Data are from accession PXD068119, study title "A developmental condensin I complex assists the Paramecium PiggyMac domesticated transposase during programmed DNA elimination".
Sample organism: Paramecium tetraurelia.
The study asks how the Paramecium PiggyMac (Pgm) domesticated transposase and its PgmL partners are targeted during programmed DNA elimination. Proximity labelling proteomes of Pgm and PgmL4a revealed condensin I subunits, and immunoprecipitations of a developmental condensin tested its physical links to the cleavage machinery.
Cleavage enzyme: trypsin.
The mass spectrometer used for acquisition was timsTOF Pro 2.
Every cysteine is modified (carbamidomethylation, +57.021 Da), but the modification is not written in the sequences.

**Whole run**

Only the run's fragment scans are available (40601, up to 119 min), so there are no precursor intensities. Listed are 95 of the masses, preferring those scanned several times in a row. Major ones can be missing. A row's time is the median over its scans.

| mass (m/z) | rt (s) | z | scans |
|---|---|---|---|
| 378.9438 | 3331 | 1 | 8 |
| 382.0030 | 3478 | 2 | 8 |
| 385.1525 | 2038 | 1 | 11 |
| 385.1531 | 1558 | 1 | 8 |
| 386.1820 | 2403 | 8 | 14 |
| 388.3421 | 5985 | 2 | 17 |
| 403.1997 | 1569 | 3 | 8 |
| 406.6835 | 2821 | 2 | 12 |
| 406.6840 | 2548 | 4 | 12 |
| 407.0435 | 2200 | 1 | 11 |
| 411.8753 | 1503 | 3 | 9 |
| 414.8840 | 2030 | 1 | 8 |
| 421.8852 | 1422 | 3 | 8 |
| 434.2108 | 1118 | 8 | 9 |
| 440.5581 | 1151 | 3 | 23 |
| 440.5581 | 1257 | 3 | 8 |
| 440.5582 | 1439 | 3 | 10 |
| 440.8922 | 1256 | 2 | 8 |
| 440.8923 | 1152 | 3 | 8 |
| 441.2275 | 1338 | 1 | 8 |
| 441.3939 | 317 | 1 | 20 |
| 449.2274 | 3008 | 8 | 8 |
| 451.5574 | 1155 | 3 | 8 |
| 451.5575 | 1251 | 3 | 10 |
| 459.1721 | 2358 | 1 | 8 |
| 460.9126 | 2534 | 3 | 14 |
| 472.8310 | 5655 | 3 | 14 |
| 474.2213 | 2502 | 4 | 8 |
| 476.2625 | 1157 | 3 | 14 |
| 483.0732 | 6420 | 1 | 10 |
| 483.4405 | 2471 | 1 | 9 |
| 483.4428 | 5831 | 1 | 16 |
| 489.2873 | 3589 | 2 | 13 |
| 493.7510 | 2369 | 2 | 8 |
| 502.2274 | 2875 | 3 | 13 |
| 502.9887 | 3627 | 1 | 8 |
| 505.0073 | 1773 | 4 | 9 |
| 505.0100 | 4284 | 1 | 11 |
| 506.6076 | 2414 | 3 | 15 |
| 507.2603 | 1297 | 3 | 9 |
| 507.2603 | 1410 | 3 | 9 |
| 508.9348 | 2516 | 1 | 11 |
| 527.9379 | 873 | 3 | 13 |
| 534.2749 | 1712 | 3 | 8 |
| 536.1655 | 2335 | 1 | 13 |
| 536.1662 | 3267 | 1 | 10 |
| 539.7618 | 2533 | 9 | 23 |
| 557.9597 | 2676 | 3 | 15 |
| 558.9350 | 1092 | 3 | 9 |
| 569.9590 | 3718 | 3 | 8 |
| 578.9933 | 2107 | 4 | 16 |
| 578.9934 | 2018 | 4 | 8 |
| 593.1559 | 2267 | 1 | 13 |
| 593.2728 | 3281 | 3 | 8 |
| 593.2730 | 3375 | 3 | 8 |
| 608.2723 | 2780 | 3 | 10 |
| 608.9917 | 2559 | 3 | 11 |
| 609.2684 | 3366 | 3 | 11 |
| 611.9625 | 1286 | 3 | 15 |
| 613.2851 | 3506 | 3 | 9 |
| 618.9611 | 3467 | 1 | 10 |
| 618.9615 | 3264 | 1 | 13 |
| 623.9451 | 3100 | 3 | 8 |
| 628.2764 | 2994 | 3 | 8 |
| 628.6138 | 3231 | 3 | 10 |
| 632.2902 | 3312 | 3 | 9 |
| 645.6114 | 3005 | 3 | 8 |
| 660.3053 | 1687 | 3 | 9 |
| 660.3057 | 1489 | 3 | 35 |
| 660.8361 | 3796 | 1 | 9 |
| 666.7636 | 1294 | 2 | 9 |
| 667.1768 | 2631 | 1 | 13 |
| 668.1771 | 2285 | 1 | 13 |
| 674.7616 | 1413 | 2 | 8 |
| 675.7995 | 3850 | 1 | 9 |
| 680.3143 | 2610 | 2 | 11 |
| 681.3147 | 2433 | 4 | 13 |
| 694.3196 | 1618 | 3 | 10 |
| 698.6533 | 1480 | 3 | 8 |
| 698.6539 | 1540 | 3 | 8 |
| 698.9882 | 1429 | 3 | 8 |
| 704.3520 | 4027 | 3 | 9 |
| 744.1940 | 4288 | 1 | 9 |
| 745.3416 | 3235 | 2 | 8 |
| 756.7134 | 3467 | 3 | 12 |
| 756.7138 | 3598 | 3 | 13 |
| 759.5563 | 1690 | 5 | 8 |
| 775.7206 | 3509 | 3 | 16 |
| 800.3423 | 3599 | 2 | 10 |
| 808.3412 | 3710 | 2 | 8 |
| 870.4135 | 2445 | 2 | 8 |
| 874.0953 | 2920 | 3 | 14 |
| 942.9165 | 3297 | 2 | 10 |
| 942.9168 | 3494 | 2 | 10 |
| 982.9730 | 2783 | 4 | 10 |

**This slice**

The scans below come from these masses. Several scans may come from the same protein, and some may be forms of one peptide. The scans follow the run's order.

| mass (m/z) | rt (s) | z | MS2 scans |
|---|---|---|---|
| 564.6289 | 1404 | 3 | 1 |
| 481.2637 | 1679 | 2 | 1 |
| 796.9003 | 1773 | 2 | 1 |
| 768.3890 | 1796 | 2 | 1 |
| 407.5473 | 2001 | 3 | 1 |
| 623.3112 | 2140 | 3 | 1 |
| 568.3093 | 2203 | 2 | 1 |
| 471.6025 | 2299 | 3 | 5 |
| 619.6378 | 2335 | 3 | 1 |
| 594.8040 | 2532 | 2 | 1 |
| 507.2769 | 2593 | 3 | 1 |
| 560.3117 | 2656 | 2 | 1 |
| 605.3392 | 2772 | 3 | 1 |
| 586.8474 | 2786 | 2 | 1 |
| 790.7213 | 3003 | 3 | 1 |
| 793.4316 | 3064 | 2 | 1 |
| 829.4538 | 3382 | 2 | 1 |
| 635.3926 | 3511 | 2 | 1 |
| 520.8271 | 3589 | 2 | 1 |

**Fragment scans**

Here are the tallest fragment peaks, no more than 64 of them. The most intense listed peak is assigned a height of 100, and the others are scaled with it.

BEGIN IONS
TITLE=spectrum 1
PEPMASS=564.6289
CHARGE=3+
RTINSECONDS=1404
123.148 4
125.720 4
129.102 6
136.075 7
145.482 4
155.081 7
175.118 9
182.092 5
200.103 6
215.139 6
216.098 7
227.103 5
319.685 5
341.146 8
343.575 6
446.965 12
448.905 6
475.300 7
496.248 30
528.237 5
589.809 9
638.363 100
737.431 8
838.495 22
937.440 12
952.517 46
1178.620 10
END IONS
Possible sequences:
1) QAVTNPENTVYATKR (near certain, 99%)
From: Uncharacterized protein (GSPATT00026329001, A0EFB5)
Peak identities: imm Y 136.075 | y1+ 175.118 | b2-H2O+ 182.092 | b2+ 200.103 | internal TN 216.098 | internal PE 227.103 | y5++ 319.685 | internal NPE 341.146 | y4+ 475.300 | b5-H2O+ 496.248 | y10++ 589.809 | y5+ 638.363 | y6+ 737.431 | b9-H2O+ 937.440 | y8+ 952.517 | y10+ 1178.620

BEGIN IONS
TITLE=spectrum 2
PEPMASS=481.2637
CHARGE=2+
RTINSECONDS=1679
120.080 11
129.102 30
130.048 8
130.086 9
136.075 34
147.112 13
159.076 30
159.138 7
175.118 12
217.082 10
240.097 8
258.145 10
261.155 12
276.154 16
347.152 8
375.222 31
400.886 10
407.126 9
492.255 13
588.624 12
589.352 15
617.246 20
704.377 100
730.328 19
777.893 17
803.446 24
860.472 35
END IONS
Possible sequences:
1) TGVDTIVEK (near certain, 99%)
From: Succinyl-CoA:3-ketoacid-coenzyme A transferase (GSPATT00021628001, A0DZJ4)
Peak identities: y1-H2O+ 129.102 | y1-NH3+ 130.086 | y1+ 147.112 | b2+ 159.076 | internal DT 217.082 | b3+ 258.145 | y2+ 276.154 | y3+ 375.222 | y5+ 589.352 | y6+ 704.377 | y7+ 803.446 | y8+ 860.472

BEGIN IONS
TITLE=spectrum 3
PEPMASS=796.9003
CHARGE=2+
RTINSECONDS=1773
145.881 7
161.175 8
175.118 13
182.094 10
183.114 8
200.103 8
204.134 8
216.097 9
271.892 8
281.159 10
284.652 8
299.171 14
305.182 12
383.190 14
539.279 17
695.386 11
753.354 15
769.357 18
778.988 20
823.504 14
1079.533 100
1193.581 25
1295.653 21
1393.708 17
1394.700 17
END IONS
Possible sequences: no confident match

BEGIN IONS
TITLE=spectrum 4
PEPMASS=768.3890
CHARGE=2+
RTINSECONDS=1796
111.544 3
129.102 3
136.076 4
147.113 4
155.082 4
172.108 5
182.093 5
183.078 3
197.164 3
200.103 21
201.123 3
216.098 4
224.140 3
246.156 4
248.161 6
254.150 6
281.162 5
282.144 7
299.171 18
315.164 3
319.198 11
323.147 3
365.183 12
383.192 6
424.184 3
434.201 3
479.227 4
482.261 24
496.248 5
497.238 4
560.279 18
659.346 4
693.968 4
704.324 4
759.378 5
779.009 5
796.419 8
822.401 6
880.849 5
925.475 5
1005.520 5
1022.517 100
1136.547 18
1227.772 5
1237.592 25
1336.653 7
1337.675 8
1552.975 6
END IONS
Relative to scan 1, the neutral mass is about 156.10 Da lighter. The peaks in common include scan 1's b2+. Shifted by that mass: scan 1's y4+ to 319.198 (y3+ here), y5+ to 482.261 (y4+ here), y8+ to 796.419 (y7+ here), y10+ to 1022.517 (y9+ here).
Possible sequences:
1) QAVTNPENTVYATK (near certain, 99%)
From: Uncharacterized protein (GSPATT00026329001, A0EFB5)
Peak identities: y1-H2O+ 129.102 | imm Y 136.076 | y1+ 147.113 | a2+ 172.108 | b2-H2O+ 182.093 | b2-NH3+ 183.078 | b2+ 200.103 | internal VT 201.123 | internal TN 216.098 | y2+ 248.161 | b3-H2O+ 281.162 | b3-NH3+ 282.144 | b3+ 299.171 | internal VTN 315.164 | y3+ 319.198 | b4-NH3+ 383.192 | y4+ 482.261 | b5-H2O+ 496.248 | b5-NH3+ 497.238 | internal PENTVY 704.324 | p-H2O++ 759.378 | y7+ 796.419 | y9+ 1022.517

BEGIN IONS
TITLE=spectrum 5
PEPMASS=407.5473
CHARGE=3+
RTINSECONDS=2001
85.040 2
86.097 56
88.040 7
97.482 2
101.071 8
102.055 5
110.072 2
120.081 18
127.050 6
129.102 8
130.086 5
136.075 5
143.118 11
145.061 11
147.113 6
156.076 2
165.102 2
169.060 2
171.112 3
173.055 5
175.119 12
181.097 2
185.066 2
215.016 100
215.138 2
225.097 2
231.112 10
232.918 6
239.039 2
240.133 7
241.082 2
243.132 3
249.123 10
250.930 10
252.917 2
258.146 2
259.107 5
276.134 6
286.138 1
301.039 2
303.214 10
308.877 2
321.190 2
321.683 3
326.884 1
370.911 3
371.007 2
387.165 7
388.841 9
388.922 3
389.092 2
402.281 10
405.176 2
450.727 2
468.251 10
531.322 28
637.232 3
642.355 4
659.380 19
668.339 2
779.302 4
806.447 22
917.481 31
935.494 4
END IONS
Possible sequences:
1) DGLEFQEVKR (near certain, 99%)
From: FAM192A/Fyv6 N-terminal domain-containing protein (GSPATT00028415001, A0BFR3)
Peak identities: imm L/I 86.097 | a1+ 88.040 | imm Q 101.071 | imm E 102.055 | imm F 120.081 | internal GL-CO 143.118 | a2+ 145.061 | internal GL 171.112 | b2+ 173.055 | y1+ 175.119 | internal LE-CO 215.138 | internal LE 243.132 | a3+ 258.146 | internal FQ 276.134 | b3+ 286.138 | y2+ 303.214 | y5-H2O++ 321.190 | y5-NH3++ 321.683 | internal EFQ-H2O 387.165 | y3+ 402.281 | internal EFQ 405.176 | y7++ 468.251 | y4+ 531.322 | y5-NH3+ 642.355 | y5+ 659.380 | y6+ 806.447 | y7-H2O+ 917.481 | y7+ 935.494

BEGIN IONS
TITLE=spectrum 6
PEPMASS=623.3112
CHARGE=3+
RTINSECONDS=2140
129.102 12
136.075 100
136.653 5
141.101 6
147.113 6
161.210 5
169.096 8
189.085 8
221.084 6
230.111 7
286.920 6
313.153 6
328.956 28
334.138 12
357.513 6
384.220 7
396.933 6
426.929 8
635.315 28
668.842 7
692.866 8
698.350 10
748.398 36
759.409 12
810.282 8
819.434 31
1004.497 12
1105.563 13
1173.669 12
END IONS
Possible sequences:
1) TSYPASGVTNAAIYTHSK (very likely, 90%)
From: Peptidase C39-like domain-containing protein (GSPATT00012451001, A0D1L0)
Peak identities: y1-H2O+ 129.102 | imm Y 136.075 | internal PA-CO 141.101 | y1+ 147.113 | internal PA 169.096 | b2+ 189.085 | internal PASG 313.153 | b3-H2O+ 334.138 | y5+ 635.315 | y6+ 748.398 | y7+ 819.434 | y10+ 1105.563

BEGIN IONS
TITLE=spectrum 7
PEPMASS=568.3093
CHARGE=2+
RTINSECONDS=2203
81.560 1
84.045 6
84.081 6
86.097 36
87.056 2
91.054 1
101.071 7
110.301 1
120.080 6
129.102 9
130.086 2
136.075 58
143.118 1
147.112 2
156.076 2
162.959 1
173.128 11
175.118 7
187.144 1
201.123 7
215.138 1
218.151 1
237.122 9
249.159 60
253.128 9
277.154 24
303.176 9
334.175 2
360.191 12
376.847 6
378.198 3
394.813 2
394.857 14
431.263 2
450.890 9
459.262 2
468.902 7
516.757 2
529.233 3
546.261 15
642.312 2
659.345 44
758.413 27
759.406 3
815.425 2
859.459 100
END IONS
Possible sequences:
1) YLTVINEQR (near certain, 99%)
From: 60S ribosomal protein L35 (GSPATT00027797001, A0BDZ9)
Peak identities: imm E-H2O 84.045 | imm L/I 86.097 | imm N 87.056 | imm Q 101.071 | imm Y 136.075 | internal TV-CO 173.128 | y1+ 175.118 | internal LT-CO 187.144 | internal TV 201.123 | internal LT 215.138 | a2+ 249.159 | b2+ 277.154 | y2+ 303.176 | b3-H2O+ 360.191 | b3+ 378.198 | b4-H2O+ 459.262 | y4-NH3+ 529.233 | y4+ 546.261 | y5-NH3+ 642.312 | y5+ 659.345 | y6+ 758.413 | b7-H2O+ 815.425 | y7+ 859.459

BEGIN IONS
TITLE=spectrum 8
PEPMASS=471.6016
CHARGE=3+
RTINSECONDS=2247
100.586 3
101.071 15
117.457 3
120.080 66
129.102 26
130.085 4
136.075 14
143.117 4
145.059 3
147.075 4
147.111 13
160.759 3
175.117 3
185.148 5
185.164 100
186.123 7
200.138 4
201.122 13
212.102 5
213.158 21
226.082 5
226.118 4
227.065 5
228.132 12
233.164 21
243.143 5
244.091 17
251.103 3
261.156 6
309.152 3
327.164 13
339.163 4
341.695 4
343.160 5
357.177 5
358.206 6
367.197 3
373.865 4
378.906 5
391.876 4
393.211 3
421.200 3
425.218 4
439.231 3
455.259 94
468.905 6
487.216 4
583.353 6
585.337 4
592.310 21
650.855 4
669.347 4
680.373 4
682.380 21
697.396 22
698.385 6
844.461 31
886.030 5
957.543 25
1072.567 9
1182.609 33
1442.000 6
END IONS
Possible sequences:
1) LVQDLFNKPPNK (near certain, 99%)
From: Uncharacterized protein (GSPATT00026329001, A0EFB5)
Peak identities: imm Q 101.071 | imm F 120.080 | y1-H2O+ 129.102 | y1-NH3+ 130.085 | y1+ 147.111 | a2+ 185.164 | internal PN 212.102 | b2+ 213.158 | y4++ 228.132 | y2-H2O+ 243.143 | internal QD 244.091 | y2+ 261.156 | internal PPN 309.152 | internal VQD 343.160 | internal QDL 357.177 | y3+ 358.206 | y4+ 455.259 | y5+ 583.353 | y10-NH3++ 592.310 | y6-NH3+ 680.373 | y6+ 697.396 | b6-H2O+ 698.385 | y7+ 844.461 | y8+ 957.543 | y9+ 1072.567 | y10-H2O+ 1182.609

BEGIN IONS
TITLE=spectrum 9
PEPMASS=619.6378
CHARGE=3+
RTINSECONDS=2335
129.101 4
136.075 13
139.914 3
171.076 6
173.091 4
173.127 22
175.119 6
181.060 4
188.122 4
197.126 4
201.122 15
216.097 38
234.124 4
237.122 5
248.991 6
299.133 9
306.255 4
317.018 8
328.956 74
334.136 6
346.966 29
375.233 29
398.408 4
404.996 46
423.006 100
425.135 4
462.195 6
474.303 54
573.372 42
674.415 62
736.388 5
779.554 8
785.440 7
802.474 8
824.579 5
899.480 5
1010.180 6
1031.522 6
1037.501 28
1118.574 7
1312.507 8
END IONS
Possible sequences:
1) SQTYSTASDNQTVVSIR (near certain, 99%)
From: Uncharacterized protein (GSPATT00026329001, A0EFB5)
Peak identities: imm Y 136.075 | internal TA 173.091 | internal TV-CO 173.127 | y1+ 175.119 | y3++ 188.122 | internal TV 201.122 | b2+ 216.097 | b3-H2O+ 299.133 | y3+ 375.233 | b4-H2O+ 462.195 | y4+ 474.303 | y5+ 573.372 | y6+ 674.415 | y7-NH3+ 785.440 | y7+ 802.474 | y10+ 1118.574

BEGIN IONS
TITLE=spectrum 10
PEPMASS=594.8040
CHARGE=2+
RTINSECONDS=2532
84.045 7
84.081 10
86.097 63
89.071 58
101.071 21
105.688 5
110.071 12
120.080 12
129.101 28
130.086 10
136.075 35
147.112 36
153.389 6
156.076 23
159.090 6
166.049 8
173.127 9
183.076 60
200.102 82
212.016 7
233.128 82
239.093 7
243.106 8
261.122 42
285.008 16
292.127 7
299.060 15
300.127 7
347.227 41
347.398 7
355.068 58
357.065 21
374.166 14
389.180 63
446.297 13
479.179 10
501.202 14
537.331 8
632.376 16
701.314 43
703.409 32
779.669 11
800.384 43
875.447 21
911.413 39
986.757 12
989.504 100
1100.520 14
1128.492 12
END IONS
Possible sequences:
1) AQNGDAWVSLK (near certain, 99%)
From: Uncharacterized protein (GSPATT00026329001, A0EFB5)
Peak identities: imm Q-NH3 84.045 | imm K-NH3 84.081 | imm L/I 86.097 | imm Q 101.071 | y1-H2O+ 129.101 | y1-NH3+ 130.086 | y1+ 147.112 | imm W 159.090 | b2-NH3+ 183.076 | b2+ 200.102 | internal QN 243.106 | internal QNG 300.127 | y3+ 347.227 | y4+ 446.297 | y5+ 632.376 | y6+ 703.409 | y8+ 875.447 | y9+ 989.504 | y10-NH3+ 1100.520

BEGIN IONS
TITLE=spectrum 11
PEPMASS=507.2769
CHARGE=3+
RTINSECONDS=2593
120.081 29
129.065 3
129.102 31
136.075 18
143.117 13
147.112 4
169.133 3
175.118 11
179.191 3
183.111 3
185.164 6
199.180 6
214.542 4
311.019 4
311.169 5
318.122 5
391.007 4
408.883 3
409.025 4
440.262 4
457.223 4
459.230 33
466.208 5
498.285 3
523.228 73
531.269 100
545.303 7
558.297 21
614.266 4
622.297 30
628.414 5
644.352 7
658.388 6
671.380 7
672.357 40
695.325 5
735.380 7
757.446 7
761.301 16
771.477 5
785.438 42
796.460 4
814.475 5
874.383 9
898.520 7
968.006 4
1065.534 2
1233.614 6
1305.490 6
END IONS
Possible sequences:
1) SKIDEVILVGGM[+15.9949]SR (very likely, 90%)
From: Uncharacterized protein (GSPATT00026329001, A0EFB5)
Peak identities: y1+ 175.118 | y5-CH4SO+ 459.230 | y4+ 466.208 | y5+ 523.228 | y6-CH4SO+ 558.297 | y6+ 622.297 | y7-CH4SO+ 671.380 | b6+ 672.357 | y7+ 735.380 | a7+ 757.446 | b7+ 785.438 | b8+ 898.520

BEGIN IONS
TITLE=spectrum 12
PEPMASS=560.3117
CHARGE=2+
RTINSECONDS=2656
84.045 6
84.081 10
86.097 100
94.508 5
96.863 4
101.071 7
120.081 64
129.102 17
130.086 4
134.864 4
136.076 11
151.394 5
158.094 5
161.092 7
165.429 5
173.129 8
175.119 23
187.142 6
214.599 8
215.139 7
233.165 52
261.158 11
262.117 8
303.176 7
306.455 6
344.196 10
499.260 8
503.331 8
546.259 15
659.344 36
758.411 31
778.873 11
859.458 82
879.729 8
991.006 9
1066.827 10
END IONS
Possible sequences:
1) FLTVINEQR (near certain, 99%)
From: a variant or close relative of 60S ribosomal protein L35 (GSPATT00027797001, A0BDZ9)
Peak identities: imm E-H2O 84.045 | imm L/I 86.097 | imm Q 101.071 | imm F 120.081 | y1-NH3+ 158.094 | y1+ 175.119 | internal LT-CO 187.142 | internal LT 215.139 | a2+ 233.165 | b2+ 261.158 | y2+ 303.176 | b3-H2O+ 344.196 | y4+ 546.259 | y5+ 659.344 | y6+ 758.411 | y7+ 859.458

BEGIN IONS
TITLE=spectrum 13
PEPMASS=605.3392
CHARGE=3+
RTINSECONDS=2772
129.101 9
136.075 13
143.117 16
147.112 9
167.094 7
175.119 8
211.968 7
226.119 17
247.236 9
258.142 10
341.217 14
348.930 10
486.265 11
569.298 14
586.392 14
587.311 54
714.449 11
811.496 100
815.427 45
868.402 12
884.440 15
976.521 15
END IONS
Possible sequences:
1) RSELTIDSTPQIVVQK (very likely, 90%)
From: FAM192A/Fyv6 N-terminal domain-containing protein (GSPATT00028415001, A0BFR3)
Peak identities: y1-H2O+ 129.101 | y1+ 147.112 | internal PQ 226.119 | y2-NH3+ 258.142 | internal QIV 341.217 | b4+ 486.265 | b5-H2O+ 569.298 | y5+ 586.392 | b5+ 587.311 | y6+ 714.449 | y7+ 811.496 | b7+ 815.427 | b8-H2O+ 884.440

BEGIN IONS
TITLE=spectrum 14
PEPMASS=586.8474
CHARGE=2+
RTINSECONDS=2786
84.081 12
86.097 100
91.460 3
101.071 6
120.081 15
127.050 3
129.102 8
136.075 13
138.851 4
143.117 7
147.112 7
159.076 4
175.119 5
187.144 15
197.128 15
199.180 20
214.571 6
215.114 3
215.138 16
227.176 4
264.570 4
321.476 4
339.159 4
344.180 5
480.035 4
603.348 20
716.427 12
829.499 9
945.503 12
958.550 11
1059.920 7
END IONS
Possible sequences:
1) ITEIISNAALK (very likely, 90%)
From: beta-ketoacyl-[acyl-carrier-protein] synthase I (GSPATT00022935001, A0E395)
Peak identities: imm K-NH3 84.081 | imm L/I 86.097 | y1-H2O+ 129.102 | y1+ 147.112 | a2+ 187.144 | b2-H2O+ 197.128 | internal II-CO 199.180 | b2+ 215.138 | internal II 227.176 | b3+ 344.180 | y6+ 603.348 | y7+ 716.427 | y9+ 958.550

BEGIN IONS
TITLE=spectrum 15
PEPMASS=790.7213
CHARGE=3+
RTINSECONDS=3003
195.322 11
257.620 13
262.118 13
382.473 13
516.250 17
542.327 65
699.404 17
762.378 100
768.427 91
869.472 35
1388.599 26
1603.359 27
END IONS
Possible sequences:
1) NFKPLVNDDDDDITPEPAVQK (very likely, 90%)
From: FAM192A/Fyv6 N-terminal domain-containing protein (GSPATT00028415001, A0BFR3)
Peak identities: b2+ 262.118 | y5+ 542.327 | y7+ 768.427 | y8+ 869.472 | b12+ 1388.599

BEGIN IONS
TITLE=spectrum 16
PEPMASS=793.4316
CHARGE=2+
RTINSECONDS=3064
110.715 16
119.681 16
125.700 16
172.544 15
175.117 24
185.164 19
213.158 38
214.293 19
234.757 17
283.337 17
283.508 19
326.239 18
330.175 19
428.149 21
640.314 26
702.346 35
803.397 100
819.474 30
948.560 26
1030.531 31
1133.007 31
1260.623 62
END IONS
Possible sequences:
1) VLLTENLTANDVQR (very likely, 90%)
From: Uncharacterized protein (GSPATT00026329001, A0EFB5)
Peak identities: y1+ 175.117 | a2+ 185.164 | b2+ 213.158 | b3+ 326.239 | y6+ 702.346 | y7+ 803.397 | y9+ 1030.531 | y11+ 1260.623

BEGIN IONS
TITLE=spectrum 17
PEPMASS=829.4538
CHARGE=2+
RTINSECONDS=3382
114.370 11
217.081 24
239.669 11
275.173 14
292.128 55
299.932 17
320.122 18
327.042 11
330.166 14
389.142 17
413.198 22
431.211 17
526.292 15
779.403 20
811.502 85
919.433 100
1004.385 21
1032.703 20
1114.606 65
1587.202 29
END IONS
Against scan 13, the neutral mass is about 156.10 Da lighter. Shared peaks include that scan's y7+. Moved by the same mass: that scan's b4+ to 330.166 (b3+ here), b5+ to 431.211 (b4+ here).
Possible sequences:
1) SELTIDSTPQIVVQK (very likely, 90%)
From: FAM192A/Fyv6 N-terminal domain-containing protein (GSPATT00028415001, A0BFR3)
Peak identities: b2+ 217.081 | y2+ 275.173 | b3+ 330.166 | b4-H2O+ 413.198 | b4+ 431.211 | b5-H2O+ 526.292 | y7+ 811.502 | y10+ 1114.606

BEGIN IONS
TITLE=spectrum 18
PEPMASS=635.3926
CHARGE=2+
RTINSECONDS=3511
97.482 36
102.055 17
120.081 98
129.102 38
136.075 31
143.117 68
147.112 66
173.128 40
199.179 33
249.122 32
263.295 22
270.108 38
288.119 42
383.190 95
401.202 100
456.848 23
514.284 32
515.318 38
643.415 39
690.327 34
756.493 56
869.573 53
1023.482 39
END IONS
Possible sequences:
1) [+42.0106]-SGTLIIKPLSAK (toss-up, 50%)
2) [+42.0106]-SGTLLIKPLSAK (toss-up, 50%)
These differ only by I and L, which have the same mass.
From: C2 domain-containing protein (GSPATT00022712001, A0E2M3)
Peak identities under the best match: a1+ 102.055 | y1-H2O+ 129.102 | y1+ 147.112 | b3-H2O+ 270.108 | b3+ 288.119 | b4-H2O+ 383.190 | b4+ 401.202 | b5+ 514.284 | y5+ 515.318 | y6+ 643.415 | y7+ 756.493 | y8+ 869.573

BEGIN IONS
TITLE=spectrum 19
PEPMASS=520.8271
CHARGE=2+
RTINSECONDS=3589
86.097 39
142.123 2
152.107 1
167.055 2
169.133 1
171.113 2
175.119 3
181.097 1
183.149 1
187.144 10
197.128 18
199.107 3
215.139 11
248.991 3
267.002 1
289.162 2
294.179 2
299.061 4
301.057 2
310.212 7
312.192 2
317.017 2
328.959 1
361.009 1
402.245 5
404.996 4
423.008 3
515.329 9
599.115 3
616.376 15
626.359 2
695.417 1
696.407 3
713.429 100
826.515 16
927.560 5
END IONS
Possible sequences:
1) LTLPTIINR (near certain, 99%)
From: SP-RING-type domain-containing protein (GSPATT00018663001, A0DN41)
Peak identities: imm L/I 86.097 | internal PT-CO 171.113 | y1+ 175.119 | internal PT-H2O 181.097 | a2+ 187.144 | b2-H2O+ 197.128 | internal PT 199.107 | b2+ 215.139 | y2+ 289.162 | internal TLP-H2O 294.179 | b3-H2O+ 310.212 | internal TLP 312.192 | y3+ 402.245 | y4+ 515.329 | y5+ 616.376 | y6-H2O+ 695.417 | y6-NH3+ 696.407 | y6+ 713.429 | y7+ 826.515 | y8+ 927.560

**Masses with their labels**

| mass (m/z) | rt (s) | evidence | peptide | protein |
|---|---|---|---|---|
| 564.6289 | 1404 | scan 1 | QAVTNPENTVYATKR | Uncharacterized protein (A0EFB5) |
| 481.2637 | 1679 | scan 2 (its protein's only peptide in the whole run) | TGVDTIVEK | Succinyl-CoA:3-ketoacid-coenzyme A transferase (A0DZJ4) (rests on one peptide) |
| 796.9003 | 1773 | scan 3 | no label | - |
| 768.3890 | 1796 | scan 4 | QAVTNPENTVYATK | Uncharacterized protein (A0EFB5) |
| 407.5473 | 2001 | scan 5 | DGLEFQEVKR | FAM192A/Fyv6 N-terminal domain-containing protein (A0BFR3) |
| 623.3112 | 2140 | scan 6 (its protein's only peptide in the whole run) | TSYPASGVTNAAIYTHSK | Peptidase C39-like domain-containing protein (A0D1L0) (rests on one peptide) |
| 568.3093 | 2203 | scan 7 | YLTVINEQR | 60S ribosomal protein L35 (A0BDZ9) |
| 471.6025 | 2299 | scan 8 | LVQDLFNKPPNK | Uncharacterized protein (A0EFB5) |
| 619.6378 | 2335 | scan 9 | SQTYSTASDNQTVVSIR | Uncharacterized protein (A0EFB5) |
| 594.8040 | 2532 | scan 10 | AQNGDAWVSLK | Uncharacterized protein (A0EFB5) |
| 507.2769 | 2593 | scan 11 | SKIDEVILVGGM[+15.9949]SR | Uncharacterized protein (A0EFB5) |
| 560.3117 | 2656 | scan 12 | FLTVINEQR | a variant or close relative of 60S ribosomal protein L35 (A0BDZ9) |
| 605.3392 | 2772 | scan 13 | RSELTIDSTPQIVVQK | FAM192A/Fyv6 N-terminal domain-containing protein (A0BFR3) |
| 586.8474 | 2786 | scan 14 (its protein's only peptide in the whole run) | ITEIISNAALK | beta-ketoacyl-[acyl-carrier-protein] synthase I (A0E395) (rests on one peptide) |
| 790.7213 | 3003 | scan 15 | NFKPLVNDDDDDITPEPAVQK | FAM192A/Fyv6 N-terminal domain-containing protein (A0BFR3) |
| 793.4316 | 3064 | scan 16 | VLLTENLTANDVQR | Uncharacterized protein (A0EFB5) |
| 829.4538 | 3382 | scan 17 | SELTIDSTPQIVVQK | FAM192A/Fyv6 N-terminal domain-containing protein (A0BFR3) |
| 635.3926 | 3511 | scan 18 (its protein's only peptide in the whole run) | [+42.0106]-SGTLIIKPLSAK (I or L uncertain) | C2 domain-containing protein (A0E2M3) (rests on one peptide) |
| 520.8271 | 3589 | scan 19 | LTLPTIINR | SP-RING-type domain-containing protein (A0DN41) |

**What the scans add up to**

- Scans 1, 4, 8, 9, 10, 11 and 16: 7 peptides of Uncharacterized protein (GSPATT00026329001, A0EFB5). These scans cover residues 83-97, 122-132, 354-367, 374-385, 445-461 and 596-609 of its 665 residues.
- Scans 5, 13, 15 and 17: 4 peptides of FAM192A/Fyv6 N-terminal domain-containing protein (GSPATT00028415001, A0BFR3). These scans cover residues 15-24, 133-148 and 206-226 of its 236 residues.
- Scans 7 and 12: 2 peptides of 60S ribosomal protein L35 (GSPATT00027797001, A0BDZ9) or of its close relatives.